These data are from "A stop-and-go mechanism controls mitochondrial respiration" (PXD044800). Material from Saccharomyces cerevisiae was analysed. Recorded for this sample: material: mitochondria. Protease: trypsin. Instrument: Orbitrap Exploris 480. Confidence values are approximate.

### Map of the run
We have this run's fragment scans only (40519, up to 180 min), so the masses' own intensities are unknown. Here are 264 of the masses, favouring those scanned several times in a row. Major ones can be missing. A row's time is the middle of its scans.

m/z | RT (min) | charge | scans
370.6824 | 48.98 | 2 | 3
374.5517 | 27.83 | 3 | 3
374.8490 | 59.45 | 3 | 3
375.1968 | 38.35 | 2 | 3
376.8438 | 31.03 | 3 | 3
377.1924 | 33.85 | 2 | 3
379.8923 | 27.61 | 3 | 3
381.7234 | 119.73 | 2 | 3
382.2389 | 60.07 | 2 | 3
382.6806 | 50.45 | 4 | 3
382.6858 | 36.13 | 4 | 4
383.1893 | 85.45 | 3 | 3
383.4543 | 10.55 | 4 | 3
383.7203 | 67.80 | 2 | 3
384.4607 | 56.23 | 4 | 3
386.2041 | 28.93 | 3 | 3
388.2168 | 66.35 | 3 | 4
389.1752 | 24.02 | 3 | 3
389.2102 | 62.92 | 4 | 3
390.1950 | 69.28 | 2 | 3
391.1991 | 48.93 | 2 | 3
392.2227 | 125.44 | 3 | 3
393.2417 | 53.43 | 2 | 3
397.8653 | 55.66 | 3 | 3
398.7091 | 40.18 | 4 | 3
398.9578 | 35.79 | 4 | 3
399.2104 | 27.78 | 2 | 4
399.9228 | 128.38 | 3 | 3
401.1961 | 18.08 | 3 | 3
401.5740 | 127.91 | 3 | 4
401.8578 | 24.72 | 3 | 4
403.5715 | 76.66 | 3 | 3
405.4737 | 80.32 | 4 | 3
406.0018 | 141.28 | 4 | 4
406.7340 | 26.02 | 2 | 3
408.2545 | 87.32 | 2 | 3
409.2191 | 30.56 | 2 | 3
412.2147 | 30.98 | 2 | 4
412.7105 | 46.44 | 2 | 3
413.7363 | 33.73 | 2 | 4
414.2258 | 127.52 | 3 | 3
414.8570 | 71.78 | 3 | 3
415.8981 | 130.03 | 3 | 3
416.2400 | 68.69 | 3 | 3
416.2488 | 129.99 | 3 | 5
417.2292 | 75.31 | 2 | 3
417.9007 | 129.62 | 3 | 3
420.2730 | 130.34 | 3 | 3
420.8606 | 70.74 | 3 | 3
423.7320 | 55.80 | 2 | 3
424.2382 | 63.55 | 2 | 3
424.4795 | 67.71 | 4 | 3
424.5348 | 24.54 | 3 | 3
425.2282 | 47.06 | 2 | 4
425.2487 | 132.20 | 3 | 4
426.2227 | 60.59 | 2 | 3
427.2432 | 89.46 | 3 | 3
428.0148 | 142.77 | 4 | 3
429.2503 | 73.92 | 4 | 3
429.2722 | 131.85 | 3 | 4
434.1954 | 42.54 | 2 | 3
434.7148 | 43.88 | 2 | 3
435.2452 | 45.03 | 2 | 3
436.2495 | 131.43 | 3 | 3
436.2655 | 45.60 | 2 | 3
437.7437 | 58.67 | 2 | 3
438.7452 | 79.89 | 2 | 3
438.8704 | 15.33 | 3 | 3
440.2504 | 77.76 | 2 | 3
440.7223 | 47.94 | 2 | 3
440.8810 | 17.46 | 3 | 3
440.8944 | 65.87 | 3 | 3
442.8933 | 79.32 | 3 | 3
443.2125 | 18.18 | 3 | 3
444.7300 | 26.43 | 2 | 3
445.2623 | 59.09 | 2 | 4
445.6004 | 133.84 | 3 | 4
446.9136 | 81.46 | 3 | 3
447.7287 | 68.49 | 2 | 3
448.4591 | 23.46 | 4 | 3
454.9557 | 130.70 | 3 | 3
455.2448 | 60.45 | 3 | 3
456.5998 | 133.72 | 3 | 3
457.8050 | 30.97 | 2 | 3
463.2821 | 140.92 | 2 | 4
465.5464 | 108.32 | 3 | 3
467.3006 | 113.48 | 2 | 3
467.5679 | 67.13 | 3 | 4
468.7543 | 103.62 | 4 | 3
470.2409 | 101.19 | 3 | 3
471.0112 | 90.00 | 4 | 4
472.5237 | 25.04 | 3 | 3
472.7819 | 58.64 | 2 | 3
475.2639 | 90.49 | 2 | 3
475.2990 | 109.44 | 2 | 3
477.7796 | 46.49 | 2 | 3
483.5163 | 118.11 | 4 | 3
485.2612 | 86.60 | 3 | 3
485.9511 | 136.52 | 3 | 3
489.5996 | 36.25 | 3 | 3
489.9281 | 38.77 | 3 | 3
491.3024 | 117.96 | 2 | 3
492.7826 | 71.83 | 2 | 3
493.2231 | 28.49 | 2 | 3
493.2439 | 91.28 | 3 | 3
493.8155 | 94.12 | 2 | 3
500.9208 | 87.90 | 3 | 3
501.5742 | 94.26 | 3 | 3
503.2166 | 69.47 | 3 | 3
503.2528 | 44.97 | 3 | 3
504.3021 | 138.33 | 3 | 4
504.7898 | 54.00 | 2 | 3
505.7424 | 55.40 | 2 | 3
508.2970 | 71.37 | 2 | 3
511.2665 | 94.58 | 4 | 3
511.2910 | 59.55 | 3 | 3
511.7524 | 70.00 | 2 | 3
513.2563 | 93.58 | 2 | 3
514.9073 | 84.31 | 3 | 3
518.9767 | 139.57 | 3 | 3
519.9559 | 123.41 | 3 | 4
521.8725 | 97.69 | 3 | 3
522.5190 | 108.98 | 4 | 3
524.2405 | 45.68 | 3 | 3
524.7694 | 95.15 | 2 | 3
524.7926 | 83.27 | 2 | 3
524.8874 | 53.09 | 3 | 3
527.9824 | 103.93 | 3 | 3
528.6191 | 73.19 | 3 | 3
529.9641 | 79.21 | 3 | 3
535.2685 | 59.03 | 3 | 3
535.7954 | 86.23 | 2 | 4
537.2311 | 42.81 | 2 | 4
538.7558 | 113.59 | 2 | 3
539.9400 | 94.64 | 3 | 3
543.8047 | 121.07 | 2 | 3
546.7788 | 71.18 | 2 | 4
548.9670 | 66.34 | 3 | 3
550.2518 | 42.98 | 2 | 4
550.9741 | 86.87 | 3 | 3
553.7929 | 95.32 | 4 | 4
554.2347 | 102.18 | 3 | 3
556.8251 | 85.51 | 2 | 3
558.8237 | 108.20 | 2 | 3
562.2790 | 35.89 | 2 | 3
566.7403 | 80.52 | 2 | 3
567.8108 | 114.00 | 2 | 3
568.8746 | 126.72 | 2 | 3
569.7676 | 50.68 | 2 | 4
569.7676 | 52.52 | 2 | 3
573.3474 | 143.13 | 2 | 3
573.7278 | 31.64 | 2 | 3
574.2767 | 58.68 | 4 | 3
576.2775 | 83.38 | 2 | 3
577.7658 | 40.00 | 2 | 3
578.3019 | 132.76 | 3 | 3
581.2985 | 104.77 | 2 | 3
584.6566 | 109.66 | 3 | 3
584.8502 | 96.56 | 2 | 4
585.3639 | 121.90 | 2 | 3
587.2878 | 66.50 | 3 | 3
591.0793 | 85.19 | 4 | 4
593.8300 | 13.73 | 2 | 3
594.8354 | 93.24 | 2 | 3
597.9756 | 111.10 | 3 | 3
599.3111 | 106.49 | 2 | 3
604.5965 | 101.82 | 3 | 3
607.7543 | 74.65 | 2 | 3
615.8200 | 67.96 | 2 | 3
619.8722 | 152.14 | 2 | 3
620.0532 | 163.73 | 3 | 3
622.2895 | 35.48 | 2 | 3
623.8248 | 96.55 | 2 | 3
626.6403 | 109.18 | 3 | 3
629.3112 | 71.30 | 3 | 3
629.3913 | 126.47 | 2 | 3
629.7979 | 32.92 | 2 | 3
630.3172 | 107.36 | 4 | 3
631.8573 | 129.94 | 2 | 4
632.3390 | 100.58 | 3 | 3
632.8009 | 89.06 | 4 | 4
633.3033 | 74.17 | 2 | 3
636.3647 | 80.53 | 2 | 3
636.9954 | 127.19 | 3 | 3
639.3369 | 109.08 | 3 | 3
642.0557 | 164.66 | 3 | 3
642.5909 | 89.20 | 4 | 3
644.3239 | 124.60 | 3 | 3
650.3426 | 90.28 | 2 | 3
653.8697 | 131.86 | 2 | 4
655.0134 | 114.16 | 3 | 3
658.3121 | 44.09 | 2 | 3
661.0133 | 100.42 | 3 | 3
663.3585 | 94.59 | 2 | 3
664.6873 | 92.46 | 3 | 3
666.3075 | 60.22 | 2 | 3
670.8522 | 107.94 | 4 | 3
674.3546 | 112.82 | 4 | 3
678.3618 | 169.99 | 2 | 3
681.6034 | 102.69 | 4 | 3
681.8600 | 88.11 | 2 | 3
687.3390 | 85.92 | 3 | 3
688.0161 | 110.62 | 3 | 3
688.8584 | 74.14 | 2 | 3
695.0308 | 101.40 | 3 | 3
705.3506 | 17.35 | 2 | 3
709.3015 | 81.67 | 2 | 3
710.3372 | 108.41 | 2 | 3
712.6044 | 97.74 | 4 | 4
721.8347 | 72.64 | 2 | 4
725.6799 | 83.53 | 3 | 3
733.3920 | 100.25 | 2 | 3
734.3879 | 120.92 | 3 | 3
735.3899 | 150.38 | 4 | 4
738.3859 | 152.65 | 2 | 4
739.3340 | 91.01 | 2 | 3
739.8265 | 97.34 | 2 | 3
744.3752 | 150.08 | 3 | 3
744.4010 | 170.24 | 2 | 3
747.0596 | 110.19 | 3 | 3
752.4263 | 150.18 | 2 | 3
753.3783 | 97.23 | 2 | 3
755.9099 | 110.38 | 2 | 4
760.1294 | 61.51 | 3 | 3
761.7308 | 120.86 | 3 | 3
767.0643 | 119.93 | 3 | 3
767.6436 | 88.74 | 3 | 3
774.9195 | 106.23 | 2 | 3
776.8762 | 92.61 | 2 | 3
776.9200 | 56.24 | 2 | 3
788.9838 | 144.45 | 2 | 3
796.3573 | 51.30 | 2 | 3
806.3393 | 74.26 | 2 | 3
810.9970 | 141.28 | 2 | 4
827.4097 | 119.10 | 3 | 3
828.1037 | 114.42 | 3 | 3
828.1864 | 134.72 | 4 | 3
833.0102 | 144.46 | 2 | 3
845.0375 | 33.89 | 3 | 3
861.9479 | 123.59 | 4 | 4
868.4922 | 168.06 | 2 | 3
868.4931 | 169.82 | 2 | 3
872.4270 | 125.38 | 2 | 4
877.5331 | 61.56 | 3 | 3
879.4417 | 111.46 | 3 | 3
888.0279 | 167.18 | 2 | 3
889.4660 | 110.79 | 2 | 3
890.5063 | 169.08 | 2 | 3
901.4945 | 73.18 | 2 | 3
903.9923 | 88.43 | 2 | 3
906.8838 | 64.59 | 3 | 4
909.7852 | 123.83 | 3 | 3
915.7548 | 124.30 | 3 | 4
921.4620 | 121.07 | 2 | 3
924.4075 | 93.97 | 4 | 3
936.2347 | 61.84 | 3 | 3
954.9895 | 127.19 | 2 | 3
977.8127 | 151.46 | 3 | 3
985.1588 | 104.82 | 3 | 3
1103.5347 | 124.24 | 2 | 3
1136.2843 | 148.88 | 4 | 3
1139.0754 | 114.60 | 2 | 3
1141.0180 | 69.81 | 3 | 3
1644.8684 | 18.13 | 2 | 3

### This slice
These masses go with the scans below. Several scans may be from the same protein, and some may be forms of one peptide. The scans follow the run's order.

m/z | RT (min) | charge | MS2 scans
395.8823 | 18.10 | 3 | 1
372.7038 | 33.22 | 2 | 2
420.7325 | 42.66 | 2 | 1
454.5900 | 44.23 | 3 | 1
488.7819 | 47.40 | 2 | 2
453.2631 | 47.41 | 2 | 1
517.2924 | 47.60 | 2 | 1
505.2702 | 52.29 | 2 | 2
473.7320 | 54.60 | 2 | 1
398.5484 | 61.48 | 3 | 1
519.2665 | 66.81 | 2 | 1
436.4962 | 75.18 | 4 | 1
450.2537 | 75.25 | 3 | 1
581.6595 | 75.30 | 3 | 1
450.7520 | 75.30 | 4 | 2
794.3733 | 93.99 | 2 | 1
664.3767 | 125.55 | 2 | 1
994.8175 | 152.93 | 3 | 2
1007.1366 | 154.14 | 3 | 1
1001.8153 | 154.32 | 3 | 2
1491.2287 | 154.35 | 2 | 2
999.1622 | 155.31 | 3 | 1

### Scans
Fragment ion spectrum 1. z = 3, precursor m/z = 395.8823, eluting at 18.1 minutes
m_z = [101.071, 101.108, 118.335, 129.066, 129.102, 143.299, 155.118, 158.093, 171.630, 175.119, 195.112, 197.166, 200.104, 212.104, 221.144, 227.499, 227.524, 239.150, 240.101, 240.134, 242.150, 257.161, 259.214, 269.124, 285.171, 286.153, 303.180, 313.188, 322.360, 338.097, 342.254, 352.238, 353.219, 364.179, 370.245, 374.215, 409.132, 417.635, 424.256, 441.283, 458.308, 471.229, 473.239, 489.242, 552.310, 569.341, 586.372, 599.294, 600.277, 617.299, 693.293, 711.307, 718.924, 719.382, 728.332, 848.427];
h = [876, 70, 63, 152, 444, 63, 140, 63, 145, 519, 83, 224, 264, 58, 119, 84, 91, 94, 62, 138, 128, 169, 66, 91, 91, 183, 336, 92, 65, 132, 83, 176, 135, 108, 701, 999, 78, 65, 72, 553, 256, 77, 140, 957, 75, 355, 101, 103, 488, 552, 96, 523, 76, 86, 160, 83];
Matched peaks: y1 175.119, y2 303.180, y3 374.215, y4 489.242, y5 617.299, b2 257.161, b3 370.245, b4 441.283, b4++ 221.144, b5 569.341, b5++ 285.171, y1-NH3 158.093, y2-NH3 286.153, y4-H2O 471.229, y5-H2O 599.294, y5-NH3 600.277, y6-NH3 728.332, y6-H2O++ 364.179, b2-H2O 239.150, b2-NH3 240.134, b3-H2O 352.238, b3-NH3 353.219, b4-NH3 424.256, b5-NH3 552.310, a1 101.108, a3 342.254, internal AQ 200.104, internal QI 242.150, internal QIA 313.188, immonium Q 101.071
Best candidate: KQIAQQDAQR [0.99]
From: Prohibitin-2 (PHB2, P50085)

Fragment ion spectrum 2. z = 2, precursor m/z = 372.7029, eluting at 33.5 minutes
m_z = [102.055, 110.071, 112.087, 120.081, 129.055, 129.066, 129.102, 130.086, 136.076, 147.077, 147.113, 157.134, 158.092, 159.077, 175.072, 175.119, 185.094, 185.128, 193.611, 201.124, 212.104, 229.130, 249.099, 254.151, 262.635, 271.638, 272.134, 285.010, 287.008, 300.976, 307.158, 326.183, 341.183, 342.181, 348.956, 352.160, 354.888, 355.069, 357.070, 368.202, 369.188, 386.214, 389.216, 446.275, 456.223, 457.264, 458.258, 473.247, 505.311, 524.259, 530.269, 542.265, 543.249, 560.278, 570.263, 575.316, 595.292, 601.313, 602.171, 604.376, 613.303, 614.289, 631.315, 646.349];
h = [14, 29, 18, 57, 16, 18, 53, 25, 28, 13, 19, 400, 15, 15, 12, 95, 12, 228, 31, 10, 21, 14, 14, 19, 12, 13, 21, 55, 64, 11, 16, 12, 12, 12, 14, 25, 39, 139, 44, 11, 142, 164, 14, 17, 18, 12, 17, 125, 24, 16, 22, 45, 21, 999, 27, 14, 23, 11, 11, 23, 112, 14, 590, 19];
Matched peaks: y1 175.119, y3 386.214, y4 473.247, y5 560.278, y6 631.315, b2 185.128, y1-NH3 158.092, y2-NH3 272.134, y3-H2O 368.202, y3-NH3 369.188, y4-NH3 456.223, y5-H2O 542.265, y5-NH3 543.249, y5-H2O++ 271.638, y6-H2O 613.303, y6-NH3 614.289, y6-H2O++ 307.158, b3-H2O 254.151, b4-H2O 341.183, a2 157.134, internal SS-CO 147.077, internal AS 159.077, internal SS 175.072, internal PN 212.104, immonium R-NH3 112.087
Best candidate: LASSPNR [0.99]
From: Prohibitin-2 (PHB2, P50085)

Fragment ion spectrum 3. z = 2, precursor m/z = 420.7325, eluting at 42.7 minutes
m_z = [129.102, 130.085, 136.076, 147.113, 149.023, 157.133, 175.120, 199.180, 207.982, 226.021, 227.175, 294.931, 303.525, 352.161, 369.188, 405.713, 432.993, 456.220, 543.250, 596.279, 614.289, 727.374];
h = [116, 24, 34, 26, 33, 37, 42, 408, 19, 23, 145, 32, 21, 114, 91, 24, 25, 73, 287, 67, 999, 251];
Matched peaks: y1 175.120, y3 369.188, y4 456.220, y5 543.250, y6 614.289, y7 727.374, b2 227.175, y3-NH3 352.161, y6-H2O 596.279, a2 199.180
Best candidate: ILASSPN(-17.03)R [0.75]
From: Prohibitin-2 (PHB2, P50085), if the peptide is right

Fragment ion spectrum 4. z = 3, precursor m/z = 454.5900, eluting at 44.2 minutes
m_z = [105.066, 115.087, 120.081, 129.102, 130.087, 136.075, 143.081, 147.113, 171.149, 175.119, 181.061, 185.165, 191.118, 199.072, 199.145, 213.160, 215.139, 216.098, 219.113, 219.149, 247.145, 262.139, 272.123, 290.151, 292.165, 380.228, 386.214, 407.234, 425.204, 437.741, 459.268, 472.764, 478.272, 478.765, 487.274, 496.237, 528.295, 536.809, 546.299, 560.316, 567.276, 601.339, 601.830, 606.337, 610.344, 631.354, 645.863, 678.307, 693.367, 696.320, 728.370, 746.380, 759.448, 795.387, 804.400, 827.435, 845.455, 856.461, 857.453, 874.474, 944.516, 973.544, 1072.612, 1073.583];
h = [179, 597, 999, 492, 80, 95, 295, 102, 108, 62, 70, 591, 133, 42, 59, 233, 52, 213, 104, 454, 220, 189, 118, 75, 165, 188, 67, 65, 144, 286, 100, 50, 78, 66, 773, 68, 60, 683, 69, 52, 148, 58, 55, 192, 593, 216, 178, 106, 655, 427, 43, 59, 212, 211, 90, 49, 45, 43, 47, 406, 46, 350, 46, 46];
Matched peaks: y1 147.113, y4 560.316, y5 631.354, y6 759.448, y6++ 380.228, y7 874.474, y7++ 437.741, y8 973.544, y8++ 487.274, y9 1072.612, y9++ 536.809, y10++ 610.344, y10+++ 407.234, y11++ 645.863, b2 143.081, b3 290.151, y1-H2O 129.102, y1-NH3 130.087, y7-H2O 856.461, y7-NH3 857.453, y8-H2O++ 478.272, y8-NH3++ 478.765, y9-NH3++ 528.295, y10-H2O++ 601.339, y10-NH3++ 601.830, a2 115.087, internal VV-CO 171.149, internal AF-CO 191.118, internal VV 199.145, internal AF 219.113, internal FV-CO 219.149, internal FV 247.145, immonium F 120.081
Best candidate: AAFVVDKARQEK [0.99]
From: Prohibitin-2 (PHB2, P50085)

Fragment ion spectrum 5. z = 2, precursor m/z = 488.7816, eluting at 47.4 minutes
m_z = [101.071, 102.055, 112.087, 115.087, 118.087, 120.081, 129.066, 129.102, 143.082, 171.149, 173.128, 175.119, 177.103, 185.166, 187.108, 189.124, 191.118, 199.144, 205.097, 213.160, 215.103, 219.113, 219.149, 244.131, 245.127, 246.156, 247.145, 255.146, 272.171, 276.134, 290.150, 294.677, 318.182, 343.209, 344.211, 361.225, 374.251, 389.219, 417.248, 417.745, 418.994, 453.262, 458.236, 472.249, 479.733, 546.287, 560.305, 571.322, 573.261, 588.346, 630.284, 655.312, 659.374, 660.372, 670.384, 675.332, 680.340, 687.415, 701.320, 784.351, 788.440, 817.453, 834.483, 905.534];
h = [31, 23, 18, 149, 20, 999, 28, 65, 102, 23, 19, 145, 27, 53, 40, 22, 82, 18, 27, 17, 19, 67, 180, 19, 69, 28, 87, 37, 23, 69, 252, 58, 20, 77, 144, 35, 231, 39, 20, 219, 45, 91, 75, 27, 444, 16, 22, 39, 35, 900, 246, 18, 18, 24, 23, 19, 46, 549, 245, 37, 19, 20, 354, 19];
Against scan 4, the neutral mass is about 385.20 Da lighter. Recurring here: that scan's b2 and b3. Shifted by that mass, divided by the ion's charge: scan 4's y4 to 175.119 (y1 here), y5 to 246.156 (y2 here), y6 to 374.251 (y3 here), y8 to 588.346 (y5 here), y8++ to 294.677 (y5++ here).
Matched peaks: y1 175.119, y2 246.156, y3 374.251, y5 588.346, y5++ 294.677, y6 687.415, y6++ 344.211, y7 834.483, y7++ 417.745, y8++ 453.262, b2 143.082, b3 290.150, b4 389.219, y4-NH3 472.249, y5-NH3 571.322, y6-NH3 670.384, y7-NH3 817.453, a2 115.087, a4 361.225, internal VV-CO 171.149, internal VD-CO 187.108, internal AF-CO 191.118, internal VV 199.144, internal VD 215.103, internal AF 219.113, internal FV-CO 219.149, internal DK 244.131, internal FV 247.145, internal AFV 318.182, internal AFVV 417.248, immonium R-NH3 112.087, immonium F 120.081
Best candidate: AAFVVDKAR [0.99]
From: Prohibitin-2 (PHB2, P50085)

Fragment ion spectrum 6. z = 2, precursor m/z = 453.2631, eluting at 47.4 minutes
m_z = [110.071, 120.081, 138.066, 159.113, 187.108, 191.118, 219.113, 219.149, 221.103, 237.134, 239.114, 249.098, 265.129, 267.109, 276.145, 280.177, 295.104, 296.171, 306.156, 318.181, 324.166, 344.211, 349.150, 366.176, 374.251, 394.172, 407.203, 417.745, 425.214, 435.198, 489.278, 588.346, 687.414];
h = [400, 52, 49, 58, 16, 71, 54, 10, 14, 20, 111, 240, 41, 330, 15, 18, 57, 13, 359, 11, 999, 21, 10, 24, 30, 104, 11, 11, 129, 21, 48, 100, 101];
Relative to scan 5, the neutral mass is about 71.04 Da lighter. Shared peaks include that scan's y3, y5, y6, y6++ and y7++. Shifted by that mass: that scan's b3 to 219.113 (b2 here), b4 to 318.181 (b3 here).
Matched peaks: y3 374.251, y4 489.278, y5 588.346, y6 687.414, y6++ 344.211, y7++ 417.745, b2 219.113, b3 318.181, a2 191.118, immonium F 120.081
Best candidate: AFVVDKAR [0.90]
From: Prohibitin-2 (PHB2, P50085)

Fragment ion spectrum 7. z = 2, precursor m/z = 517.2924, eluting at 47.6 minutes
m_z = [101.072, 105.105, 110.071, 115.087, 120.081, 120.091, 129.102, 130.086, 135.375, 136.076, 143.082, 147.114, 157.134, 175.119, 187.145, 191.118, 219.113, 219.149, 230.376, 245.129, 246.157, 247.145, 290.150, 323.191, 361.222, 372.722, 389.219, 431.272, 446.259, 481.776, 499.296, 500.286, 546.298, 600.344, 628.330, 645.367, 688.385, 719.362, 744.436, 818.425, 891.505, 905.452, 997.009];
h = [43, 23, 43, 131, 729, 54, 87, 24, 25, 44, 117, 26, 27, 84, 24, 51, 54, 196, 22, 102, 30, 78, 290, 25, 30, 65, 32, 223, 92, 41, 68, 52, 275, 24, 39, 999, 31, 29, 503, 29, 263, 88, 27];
Relative to scan 5, this peptide measures about 57.02 Da heavier. The peaks in common include that scan's b2, b3, b4, y1 and y2. Moved by the same mass, divided by the ion's charge: scan 5's y3 to 431.272, y5 to 645.367, y5++ to 323.191, y6 to 744.436, y6++ to 372.722.
Matched peaks: y1 175.119, y2 246.157, y3 431.272, y4 546.298, y5 645.367, y5++ 323.191, y6 744.436, y6++ 372.722, y7 891.505, y7++ 446.259, y8++ 481.776, b2 143.082, b3 290.150, b4 389.219, a2 115.087, a4 361.222, internal AF-CO 191.118, internal AF 219.113, internal FV-CO 219.149, internal FV 247.145, immonium F 120.081
Best candidate: AAFVVDK(+57.02)AR [0.75]
From: Prohibitin-2 (PHB2, P50085), if the peptide is right

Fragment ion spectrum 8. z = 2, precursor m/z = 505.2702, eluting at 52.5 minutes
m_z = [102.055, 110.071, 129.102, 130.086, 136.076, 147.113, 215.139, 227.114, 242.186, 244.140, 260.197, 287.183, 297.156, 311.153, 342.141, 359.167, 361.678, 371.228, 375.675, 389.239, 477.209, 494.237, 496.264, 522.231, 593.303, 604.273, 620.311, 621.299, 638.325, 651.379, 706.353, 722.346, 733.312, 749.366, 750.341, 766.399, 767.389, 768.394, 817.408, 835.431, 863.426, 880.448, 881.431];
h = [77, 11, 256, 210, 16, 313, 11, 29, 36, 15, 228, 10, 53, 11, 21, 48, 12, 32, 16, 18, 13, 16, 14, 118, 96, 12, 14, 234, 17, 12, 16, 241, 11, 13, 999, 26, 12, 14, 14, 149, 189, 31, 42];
Matched peaks: y1 147.113, y2 260.197, y3 389.239, y6 766.399, b2 244.140, b3 359.167, b4 522.231, b5 621.299, b5++ 311.153, b6 750.341, b6++ 375.675, b7 863.426, y1-H2O 129.102, y1-NH3 130.086, y2-H2O 242.186, y3-H2O 371.228, y6-NH3 749.366, b2-NH3 227.114, b3-NH3 342.141, b5-NH3 604.273, b6-NH3 733.312, a4 494.237, a5 593.303, a6 722.346, a7 835.431, precursor-H2O++ 496.264, immonium E 102.055, immonium Y 136.076
Best candidate: SRDYVELK [0.99]
From: Prohibitin-2 (PHB2, P50085)

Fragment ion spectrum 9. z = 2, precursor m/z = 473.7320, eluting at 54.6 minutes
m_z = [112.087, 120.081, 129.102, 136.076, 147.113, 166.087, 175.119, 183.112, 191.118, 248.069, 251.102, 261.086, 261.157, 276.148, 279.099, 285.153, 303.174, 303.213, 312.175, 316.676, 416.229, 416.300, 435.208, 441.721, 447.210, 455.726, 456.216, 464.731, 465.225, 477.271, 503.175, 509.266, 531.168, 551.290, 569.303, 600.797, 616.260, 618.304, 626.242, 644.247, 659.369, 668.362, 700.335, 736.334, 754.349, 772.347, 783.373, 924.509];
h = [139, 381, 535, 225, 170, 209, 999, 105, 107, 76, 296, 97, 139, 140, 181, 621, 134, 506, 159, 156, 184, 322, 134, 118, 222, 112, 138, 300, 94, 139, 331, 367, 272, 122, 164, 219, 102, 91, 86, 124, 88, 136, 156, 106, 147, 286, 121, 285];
Matched peaks: y1 175.119, y2 303.213, y3 416.300, y4 569.303, y4++ 285.153, y5 668.362, b2 279.099, b4 531.168, b5 644.247, b6 772.347, y4-H2O 551.290, y4-H2O++ 276.148, b2-H2O 261.086, b5-H2O 626.242, b6-H2O 754.349, a2 251.102, a4 503.175, a5 616.260, precursor-H2O++ 464.731, precursor-NH3++ 465.225, immonium R-NH3 112.087, immonium Y 136.076
Best candidate: DYVELKR and an aluminium ion in place of three protons (+23.958 Da), position not fixed by the fragments [0.90]
From: Prohibitin-2 (PHB2, P50085)

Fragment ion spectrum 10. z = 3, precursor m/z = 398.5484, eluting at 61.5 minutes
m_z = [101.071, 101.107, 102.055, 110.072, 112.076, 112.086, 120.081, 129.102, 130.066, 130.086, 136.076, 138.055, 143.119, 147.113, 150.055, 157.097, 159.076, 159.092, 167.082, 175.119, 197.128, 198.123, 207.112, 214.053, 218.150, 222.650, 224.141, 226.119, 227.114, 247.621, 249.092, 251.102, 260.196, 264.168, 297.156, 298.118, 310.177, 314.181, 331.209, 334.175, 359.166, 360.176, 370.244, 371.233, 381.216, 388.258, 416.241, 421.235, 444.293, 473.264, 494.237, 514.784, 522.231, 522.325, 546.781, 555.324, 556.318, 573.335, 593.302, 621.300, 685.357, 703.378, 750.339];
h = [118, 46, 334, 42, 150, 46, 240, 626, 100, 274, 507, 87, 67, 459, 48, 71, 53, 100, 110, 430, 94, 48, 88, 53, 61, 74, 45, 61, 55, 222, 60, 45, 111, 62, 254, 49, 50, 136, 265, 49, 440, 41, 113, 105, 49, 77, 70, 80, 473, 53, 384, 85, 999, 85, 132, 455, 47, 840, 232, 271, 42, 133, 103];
Compared with scan 8, this peptide measures about 184.10 Da heavier. Recurring here: that scan's b3, b4, b5 and b6. Shifted by that mass: scan 8's y1 to 331.209 (y2 here), y2 to 444.293 (y3 here), y3 to 573.335 (y4 here).
Matched peaks: y1 175.119, y2 331.209, y3 444.293, y3++ 222.650, y4 573.335, b3 359.166, b4 522.231, b5 621.300, b6 750.339, y2-NH3 314.181, y4-H2O 555.324, b2-NH3 227.114, a4 494.237, a5 593.302, immonium E 102.055, immonium R-NH3 112.086, immonium Y 136.076
Best candidate: SRDYVELK(+27.99)R [0.90]
From: Prohibitin-2 (PHB2, P50085)

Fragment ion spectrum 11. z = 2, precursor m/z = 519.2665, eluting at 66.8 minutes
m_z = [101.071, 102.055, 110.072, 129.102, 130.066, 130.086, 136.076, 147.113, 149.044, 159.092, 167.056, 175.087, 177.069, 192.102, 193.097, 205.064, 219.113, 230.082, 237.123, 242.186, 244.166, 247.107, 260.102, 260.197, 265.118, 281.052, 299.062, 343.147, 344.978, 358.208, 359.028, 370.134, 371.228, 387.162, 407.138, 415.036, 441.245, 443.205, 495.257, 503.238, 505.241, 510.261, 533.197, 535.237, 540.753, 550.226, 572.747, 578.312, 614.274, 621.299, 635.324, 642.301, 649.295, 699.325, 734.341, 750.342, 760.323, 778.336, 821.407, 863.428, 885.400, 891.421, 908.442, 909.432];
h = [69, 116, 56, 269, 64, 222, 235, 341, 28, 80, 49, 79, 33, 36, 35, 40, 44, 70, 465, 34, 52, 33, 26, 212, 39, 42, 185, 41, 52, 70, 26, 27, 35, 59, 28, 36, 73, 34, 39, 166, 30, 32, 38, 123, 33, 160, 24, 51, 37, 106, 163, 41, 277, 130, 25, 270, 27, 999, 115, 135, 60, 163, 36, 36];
Relative to scan 8, this peptide measures about 27.99 Da heavier. Shared peaks include that scan's y1 and y2. Moved by the same mass: scan 8's b3 to 387.162, b4 to 550.226, b5 to 649.295, b6 to 778.336, b7 to 891.421.
Matched peaks: y1 147.113, y2 260.197, b3 387.162, b4 550.226, b5 649.295, b6 778.336, b7 891.421, y1-H2O 129.102, y1-NH3 130.086, y2-H2O 242.186, y3-H2O 371.228, b3-NH3 370.134, b4-NH3 533.197, b6-H2O 760.323, a5 621.299, a6 750.342, a7 863.428, precursor-H2O++ 510.261, immonium E 102.055, immonium Y 136.076
Best candidate: (+27.99)-SRDYVELK [0.80]
From: Prohibitin-2 (PHB2, P50085), if the peptide is right

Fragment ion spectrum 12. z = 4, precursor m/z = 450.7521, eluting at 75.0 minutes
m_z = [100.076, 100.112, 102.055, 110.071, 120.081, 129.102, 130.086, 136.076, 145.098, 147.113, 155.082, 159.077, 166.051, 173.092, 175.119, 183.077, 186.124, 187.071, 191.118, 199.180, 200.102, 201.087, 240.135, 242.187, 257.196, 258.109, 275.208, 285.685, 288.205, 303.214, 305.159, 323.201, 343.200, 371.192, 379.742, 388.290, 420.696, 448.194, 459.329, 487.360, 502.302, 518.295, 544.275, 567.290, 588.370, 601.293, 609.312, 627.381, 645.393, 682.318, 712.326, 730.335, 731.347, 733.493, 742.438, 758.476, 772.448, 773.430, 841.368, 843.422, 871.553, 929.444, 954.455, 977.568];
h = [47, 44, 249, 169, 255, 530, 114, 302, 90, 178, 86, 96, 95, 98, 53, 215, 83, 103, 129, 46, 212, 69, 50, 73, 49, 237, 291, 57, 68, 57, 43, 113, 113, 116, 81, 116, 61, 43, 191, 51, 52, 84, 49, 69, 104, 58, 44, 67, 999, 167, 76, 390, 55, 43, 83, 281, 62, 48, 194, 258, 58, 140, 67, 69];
Matched peaks: y1 147.113, y2 275.208, y3 388.290, y4 459.329, y5 588.370, y6 645.393, y6++ 323.201, y7 758.476, y7++ 379.742, y8 871.553, y14++ 772.448, b2 200.102, b9 929.444, y1-H2O 129.102, y1-NH3 130.086, y2-H2O 257.196, y5-H2O++ 285.685, y6-H2O 627.381, b2-NH3 183.077, b7-NH3 712.326, internal GEA 258.109, internal IGEA 371.192, immonium E 102.055
Best candidate: AQGEAK(+57.02)SAELIGEAIKK [0.55]; AQGE(+57.02)AKSAELIGEAIKK [0.10]; AQGEAKSAE(+57.02)LIGEAIKK [0.10]
From: Prohibitin-2 (PHB2, P50085), if the peptide is right

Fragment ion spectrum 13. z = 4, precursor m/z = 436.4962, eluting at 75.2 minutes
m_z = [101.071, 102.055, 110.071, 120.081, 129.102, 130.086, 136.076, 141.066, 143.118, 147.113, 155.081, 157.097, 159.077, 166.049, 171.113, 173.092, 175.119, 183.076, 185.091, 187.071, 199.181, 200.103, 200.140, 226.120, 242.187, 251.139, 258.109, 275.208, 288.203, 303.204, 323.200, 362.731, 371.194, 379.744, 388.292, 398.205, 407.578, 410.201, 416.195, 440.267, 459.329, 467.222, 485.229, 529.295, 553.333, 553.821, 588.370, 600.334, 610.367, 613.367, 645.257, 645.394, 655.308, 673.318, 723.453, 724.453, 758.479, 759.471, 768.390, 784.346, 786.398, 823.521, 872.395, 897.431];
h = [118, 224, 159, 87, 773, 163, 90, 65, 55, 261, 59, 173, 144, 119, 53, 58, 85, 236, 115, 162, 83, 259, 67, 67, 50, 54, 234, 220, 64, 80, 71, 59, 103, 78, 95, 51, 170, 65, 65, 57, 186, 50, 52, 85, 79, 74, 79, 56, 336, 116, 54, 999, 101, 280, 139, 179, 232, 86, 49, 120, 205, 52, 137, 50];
Matched peaks: y1 147.113, y2 275.208, y3 388.292, y4 459.329, y5 588.370, y6 645.394, y6++ 323.200, y7 758.479, y7++ 379.744, b2 200.103, y1-H2O 129.102, y1-NH3 130.086, b2-NH3 183.076, b7-NH3 655.308, internal GEA 258.109, internal IGEA 371.194, immonium Q 101.071, immonium E 102.055
Best candidate: AQGEAKSAELIGEAIKK [0.99]
From: Prohibitin-2 (PHB2, P50085)

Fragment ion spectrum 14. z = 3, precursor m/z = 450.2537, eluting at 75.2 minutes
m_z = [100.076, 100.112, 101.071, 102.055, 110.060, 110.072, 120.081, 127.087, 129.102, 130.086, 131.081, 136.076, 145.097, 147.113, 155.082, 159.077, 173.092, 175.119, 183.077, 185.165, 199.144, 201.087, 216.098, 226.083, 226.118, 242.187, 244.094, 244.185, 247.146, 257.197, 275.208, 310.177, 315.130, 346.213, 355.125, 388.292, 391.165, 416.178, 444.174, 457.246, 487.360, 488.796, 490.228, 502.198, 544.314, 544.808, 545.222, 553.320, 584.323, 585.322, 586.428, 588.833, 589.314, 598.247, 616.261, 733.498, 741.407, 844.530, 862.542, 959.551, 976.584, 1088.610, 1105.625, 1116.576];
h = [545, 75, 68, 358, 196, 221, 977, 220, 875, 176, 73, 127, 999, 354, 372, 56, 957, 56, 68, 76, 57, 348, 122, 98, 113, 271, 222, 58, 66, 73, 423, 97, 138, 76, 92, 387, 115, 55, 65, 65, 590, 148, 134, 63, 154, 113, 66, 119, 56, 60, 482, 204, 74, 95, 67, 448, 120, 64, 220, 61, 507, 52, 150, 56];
Matched peaks: -
Best candidate: no reliable match

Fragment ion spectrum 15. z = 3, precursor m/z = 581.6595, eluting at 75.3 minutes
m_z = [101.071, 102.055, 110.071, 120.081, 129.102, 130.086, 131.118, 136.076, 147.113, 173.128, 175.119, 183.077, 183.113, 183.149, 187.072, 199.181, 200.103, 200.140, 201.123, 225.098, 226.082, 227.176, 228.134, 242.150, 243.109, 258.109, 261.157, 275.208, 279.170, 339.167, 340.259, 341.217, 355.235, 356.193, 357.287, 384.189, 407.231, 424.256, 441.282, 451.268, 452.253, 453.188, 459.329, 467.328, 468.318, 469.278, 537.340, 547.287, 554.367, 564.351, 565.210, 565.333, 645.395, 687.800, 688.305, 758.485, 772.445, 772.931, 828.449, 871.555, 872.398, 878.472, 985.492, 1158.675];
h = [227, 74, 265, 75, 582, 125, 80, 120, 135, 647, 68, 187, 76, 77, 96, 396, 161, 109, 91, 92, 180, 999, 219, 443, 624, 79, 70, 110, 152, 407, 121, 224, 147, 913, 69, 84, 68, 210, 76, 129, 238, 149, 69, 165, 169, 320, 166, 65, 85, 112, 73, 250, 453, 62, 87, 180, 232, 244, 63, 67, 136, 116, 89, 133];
The same neutral mass as scan 13, at another charge and at about the same time. The peaks in common include that scan's b2, y1, y2, y4, y6 and y7.
Matched peaks: y1 147.113, y2 275.208, y4 459.329, y6 645.395, y7 758.485, y8 871.555, y11 1158.675, y15++ 772.445, b2 200.103, b9 872.398, b10 985.492, y1-H2O 129.102, y1-NH3 130.086, b2-NH3 183.077, immonium Q 101.071, immonium E 102.055
Best candidate: AQGEAKSAELIGEAIKK [0.99]
From: Prohibitin-2 (PHB2, P50085)

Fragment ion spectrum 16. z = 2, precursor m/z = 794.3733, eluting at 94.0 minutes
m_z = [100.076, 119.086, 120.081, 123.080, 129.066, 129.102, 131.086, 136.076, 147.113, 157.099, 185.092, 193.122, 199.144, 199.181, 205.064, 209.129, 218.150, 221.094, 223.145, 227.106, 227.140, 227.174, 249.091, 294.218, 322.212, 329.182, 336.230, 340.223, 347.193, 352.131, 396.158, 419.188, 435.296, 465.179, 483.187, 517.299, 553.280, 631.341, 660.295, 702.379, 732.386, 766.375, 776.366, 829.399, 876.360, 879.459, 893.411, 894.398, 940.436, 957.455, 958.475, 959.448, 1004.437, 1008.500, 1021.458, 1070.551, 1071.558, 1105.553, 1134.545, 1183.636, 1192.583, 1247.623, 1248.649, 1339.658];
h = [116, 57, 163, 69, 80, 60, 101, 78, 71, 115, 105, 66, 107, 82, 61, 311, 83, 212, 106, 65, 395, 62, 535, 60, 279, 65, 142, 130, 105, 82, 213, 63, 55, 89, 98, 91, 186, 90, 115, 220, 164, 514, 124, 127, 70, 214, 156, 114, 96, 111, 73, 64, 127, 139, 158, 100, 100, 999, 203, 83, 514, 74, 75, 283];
Matched peaks: y1 147.113, y2 218.150, y3 347.193, y5 517.299, y6 631.341, y7 732.386, y8 879.459, y9 1008.500, y10 1105.553, y10++ 553.280, y11 1192.583, y12 1339.658, b2 249.091, b3 396.158, b4 483.187, y1-H2O 129.102, y3-H2O 329.182, b2-CH4SO 185.092, b4-H2O 465.179, b8-CH4SO 893.411, a2 221.094, internal PEFTNA 660.295, immonium F 120.081
Best candidate: M(+15.99)TFSPEFTNAVEAK [0.99]
From: Prohibitin-2 (PHB2, P50085)

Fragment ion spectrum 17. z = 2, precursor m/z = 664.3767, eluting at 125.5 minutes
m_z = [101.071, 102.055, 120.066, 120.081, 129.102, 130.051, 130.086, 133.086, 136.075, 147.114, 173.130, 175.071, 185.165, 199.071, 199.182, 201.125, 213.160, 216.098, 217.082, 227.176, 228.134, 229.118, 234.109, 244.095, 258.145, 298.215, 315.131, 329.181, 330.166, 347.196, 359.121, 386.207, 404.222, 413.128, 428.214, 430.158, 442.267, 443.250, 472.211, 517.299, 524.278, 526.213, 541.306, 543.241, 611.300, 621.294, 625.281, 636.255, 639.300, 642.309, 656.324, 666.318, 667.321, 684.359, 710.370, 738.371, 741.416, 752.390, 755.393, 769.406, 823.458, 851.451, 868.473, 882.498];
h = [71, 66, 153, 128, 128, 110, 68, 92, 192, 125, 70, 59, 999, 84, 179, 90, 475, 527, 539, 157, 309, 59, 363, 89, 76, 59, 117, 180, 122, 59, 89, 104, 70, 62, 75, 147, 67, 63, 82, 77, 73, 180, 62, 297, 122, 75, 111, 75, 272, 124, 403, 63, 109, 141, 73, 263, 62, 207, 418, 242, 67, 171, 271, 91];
Matched peaks: y1 120.066, y2 234.109, y3 347.196, b2 213.160, b6 684.359, b7 755.393, b8 868.473, y1-H2O 102.055, y2-H2O 216.098, y2-NH3 217.082, y3-H2O 329.181, y3-NH3 330.166, y4-H2O 442.267, y4-NH3 443.250, b7-NH3 738.371, b8-NH3 851.451, a2 185.165, internal IL-CO 199.182, internal LD-CO 201.125, internal IL 227.176, internal LN 228.134, internal LD 229.118, internal NE 244.095, internal ALL 298.215, internal NEA 315.131, internal DNE 359.121, internal NEAL 428.214, internal DNEA 430.158
Best candidate: VILDNEALLLNT [0.99]
From: Prohibitin-2 (PHB2, P50085)

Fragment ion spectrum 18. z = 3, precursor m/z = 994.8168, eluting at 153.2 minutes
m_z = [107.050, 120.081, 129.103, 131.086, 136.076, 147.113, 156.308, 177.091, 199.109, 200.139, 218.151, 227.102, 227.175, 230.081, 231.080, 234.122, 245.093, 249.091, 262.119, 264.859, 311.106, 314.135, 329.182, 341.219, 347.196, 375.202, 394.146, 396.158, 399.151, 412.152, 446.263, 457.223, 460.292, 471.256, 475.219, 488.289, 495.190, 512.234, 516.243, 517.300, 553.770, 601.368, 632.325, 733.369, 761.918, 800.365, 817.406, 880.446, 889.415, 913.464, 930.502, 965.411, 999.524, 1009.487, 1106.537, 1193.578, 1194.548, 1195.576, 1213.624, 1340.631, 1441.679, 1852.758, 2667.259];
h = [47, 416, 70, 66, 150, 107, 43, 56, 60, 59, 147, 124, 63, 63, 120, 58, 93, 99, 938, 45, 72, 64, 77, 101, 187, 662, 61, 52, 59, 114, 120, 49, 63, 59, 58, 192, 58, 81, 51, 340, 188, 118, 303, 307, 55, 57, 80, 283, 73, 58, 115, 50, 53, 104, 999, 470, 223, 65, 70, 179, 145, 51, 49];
Relative to scan 16, this peptide measures about 1394.70 Da heavier. The peaks in common include scan 16's y1, y2, y3 and y5.
Matched peaks: y1 147.113, y2 218.151, y3 347.196, y4 446.263, y5 517.300, y6 632.325, y7 733.369, y8 880.446, y9 1009.487, y10 1106.537, y10++ 553.770, y11 1193.578, y12 1340.631, y13 1441.679, b2 262.119, b3 375.202, b4 488.289, b5 601.368, b8 930.502, y1-H2O 129.103, y2-H2O 200.139, y3-H2O 329.182, b2-NH3 245.093, b4-NH3 471.256, b8-NH3 913.464, b9-H2O 999.524, a2 234.122, a4 460.292, internal PE-CO 199.109, internal PE 227.102, internal IL 227.175, internal M(+15.99)T-H2O 231.080, internal M(+15.99)T 249.091, internal YM(+15.99) 311.106, internal SPE 314.135, internal NIL 341.219, internal TYM(+15.99)-H2O 394.146, internal M(+15.99)TF 396.158, internal TYM(+15.99) 412.152, internal PEFT 475.219, immonium F 120.081, immonium Y 136.076
Best candidate: FNILLDDVSITYM(+15.99)TFSPEFTN(+0.98)AVEAK [0.99]
From: Prohibitin-2 (PHB2, P50085)

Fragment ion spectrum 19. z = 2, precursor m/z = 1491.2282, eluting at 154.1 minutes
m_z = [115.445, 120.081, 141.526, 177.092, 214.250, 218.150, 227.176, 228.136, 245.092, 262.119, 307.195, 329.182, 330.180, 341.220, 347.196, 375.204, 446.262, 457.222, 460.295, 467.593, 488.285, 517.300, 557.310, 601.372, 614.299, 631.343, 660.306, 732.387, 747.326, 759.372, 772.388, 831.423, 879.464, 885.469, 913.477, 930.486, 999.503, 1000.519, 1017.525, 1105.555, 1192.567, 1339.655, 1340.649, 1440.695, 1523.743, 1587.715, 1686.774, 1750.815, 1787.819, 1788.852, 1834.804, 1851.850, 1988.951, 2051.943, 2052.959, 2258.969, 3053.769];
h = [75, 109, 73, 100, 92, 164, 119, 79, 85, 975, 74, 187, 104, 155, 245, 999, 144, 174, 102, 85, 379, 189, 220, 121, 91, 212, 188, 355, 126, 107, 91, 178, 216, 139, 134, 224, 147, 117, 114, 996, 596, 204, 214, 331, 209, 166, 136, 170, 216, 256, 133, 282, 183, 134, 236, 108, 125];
Relative to scan 18, the neutral mass is about 0.99 Da lighter. Recurring here: scan 18's b3, b4, b5, b8, y2, y3, y4 and y5. Moved by the same mass: that scan's y6 to 631.343, y7 to 732.387, y8 to 879.464, y10 to 1105.555, y11 to 1192.567.
Matched peaks: y2 218.150, y3 347.196, y4 446.262, y5 517.300, y6 631.343, y7 732.387, y8 879.464, y10 1105.555, y11 1192.567, y12 1339.655, y13 1440.695, y14 1587.715, y15 1750.815, y16 1851.850, y18 2051.943, b2 262.119, b3 375.204, b4 488.285, b5 601.372, b7 831.423, b8 930.486, b9 1017.525, y3-H2O 329.182, y16-NH3 1834.804, b2-NH3 245.092, b8-NH3 913.477, b9-H2O 999.503, b13-H2O 1523.743, a4 460.295, internal IL 227.176, internal NI 228.136, internal NIL 341.220, immonium F 120.081, y12 isotope 1340.649, y18 isotope 2052.959
Best candidate: FNILLDDVSITYM(+15.99)TFSPEFTNAVEAK [0.99]
From: Prohibitin-2 (PHB2, P50085)

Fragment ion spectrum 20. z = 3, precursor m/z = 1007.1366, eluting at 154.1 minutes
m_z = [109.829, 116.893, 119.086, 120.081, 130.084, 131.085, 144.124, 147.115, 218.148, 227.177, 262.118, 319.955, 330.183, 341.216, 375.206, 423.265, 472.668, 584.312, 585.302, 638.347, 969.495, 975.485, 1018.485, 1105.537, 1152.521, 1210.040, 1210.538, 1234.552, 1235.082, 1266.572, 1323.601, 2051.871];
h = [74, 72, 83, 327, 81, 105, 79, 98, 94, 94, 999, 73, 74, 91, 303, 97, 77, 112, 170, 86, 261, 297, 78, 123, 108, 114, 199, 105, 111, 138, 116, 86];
Matched peaks: y1 147.115, y2 218.148, y10 1105.537, y20++ 1152.521, y21++ 1210.040, y22++ 1266.572, b2 262.118, b3 375.206, y1-NH3 130.084, internal IL 227.177, immonium F 120.081, y21++ isotope 1210.538
Best candidate: FNILLDDVSITYM(+15.99)TFSPEFTNAVEAK and a calcium ion in place of two protons (+37.947 Da), position not fixed by the fragments [0.40]
From: Prohibitin-2 (PHB2, P50085), if the peptide is right

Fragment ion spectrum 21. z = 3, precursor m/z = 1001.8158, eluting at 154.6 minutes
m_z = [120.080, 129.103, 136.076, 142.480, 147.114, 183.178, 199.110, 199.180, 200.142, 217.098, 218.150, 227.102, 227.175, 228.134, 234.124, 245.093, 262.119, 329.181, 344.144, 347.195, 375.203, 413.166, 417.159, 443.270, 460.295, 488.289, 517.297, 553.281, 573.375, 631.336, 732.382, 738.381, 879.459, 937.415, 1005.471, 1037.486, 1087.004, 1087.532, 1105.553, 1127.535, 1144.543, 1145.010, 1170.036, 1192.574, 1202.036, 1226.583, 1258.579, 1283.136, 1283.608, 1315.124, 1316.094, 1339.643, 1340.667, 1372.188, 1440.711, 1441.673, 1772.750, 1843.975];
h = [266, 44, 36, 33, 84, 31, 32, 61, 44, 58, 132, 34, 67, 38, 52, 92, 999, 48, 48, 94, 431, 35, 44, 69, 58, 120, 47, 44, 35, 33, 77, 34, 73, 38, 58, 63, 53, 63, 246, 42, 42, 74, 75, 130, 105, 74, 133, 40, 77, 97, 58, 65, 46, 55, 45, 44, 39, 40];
Matched peaks: -
Best candidate: no peptide assigned

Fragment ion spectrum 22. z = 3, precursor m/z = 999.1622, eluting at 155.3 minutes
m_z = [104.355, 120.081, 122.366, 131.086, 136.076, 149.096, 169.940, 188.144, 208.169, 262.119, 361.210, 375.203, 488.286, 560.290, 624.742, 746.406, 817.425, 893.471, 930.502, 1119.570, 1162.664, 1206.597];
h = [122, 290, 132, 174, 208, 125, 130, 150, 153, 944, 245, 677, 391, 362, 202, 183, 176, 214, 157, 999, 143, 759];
Matched peaks: y3 361.210, y7 746.406, y8 893.471, y10 1119.570, y10++ 560.290, y11 1206.597, b2 262.119, b3 375.203, b4 488.286, b8 930.502, immonium F 120.081, immonium Y 136.076
Best candidate: FNILLDDVSITYM(+15.99)TFSPEFTNAVE(+14.02)AK [0.40]
From: Prohibitin-2 (PHB2, P50085), if the peptide is right

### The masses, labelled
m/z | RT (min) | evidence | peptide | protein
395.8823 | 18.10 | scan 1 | KQIAQQDAQR | PHB2
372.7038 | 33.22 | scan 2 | LASSPNR | PHB2
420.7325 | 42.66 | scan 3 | ILASSPN(-17.03)R (uncertain) | PHB2, if the peptide is right
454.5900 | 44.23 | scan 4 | AAFVVDKARQEK | PHB2
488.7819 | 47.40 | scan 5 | AAFVVDKAR | PHB2
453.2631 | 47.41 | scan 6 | AFVVDKAR | PHB2
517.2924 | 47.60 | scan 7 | AAFVVDK(+57.02)AR (uncertain) | PHB2, if the peptide is right
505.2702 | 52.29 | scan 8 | SRDYVELK | PHB2
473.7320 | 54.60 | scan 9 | DYVELKR plus an aluminium ion in place of three protons (+23.958 Da), site not determined | PHB2
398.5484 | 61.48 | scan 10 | SRDYVELK(+27.99)R | PHB2
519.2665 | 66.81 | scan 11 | (+27.99)-SRDYVELK (uncertain) | PHB2, if the peptide is right
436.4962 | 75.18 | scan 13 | AQGEAKSAELIGEAIKK | PHB2
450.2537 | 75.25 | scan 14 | unassigned | -
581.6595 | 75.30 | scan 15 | AQGEAKSAELIGEAIKK | PHB2
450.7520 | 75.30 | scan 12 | AQGEAK(+57.02)SAELIGEAIKK (uncertain) | PHB2, if the peptide is right
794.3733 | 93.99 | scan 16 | M(+15.99)TFSPEFTNAVEAK | PHB2
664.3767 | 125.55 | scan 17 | VILDNEALLLNT | PHB2
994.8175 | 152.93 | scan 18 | FNILLDDVSITYM(+15.99)TFSPEFTN(+0.98)AVEAK | PHB2
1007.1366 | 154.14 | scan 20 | FNILLDDVSITYM(+15.99)TFSPEFTNAVEAK with a calcium ion in place of two protons (+37.947 Da) (unlocalised) (only a guess) | PHB2, if the peptide is right
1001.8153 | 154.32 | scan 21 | unassigned | -
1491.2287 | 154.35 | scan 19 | FNILLDDVSITYM(+15.99)TFSPEFTNAVEAK | PHB2
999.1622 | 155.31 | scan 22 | FNILLDDVSITYM(+15.99)TFSPEFTNAVE(+14.02)AK (only a guess) | PHB2, if the peptide is right

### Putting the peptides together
- Scans 1, 2, 4, 5, 6, 8, 9, 10, 13, 15, 16, 17, 18 and 19: 12 peptides of Prohibitin-2 (PHB2, P50085). These scans cover residues 192-238, 245-270 and 281-299 of its 310 residues. Scans 3, 7, 11, 12, 20 and 22 may belong here too.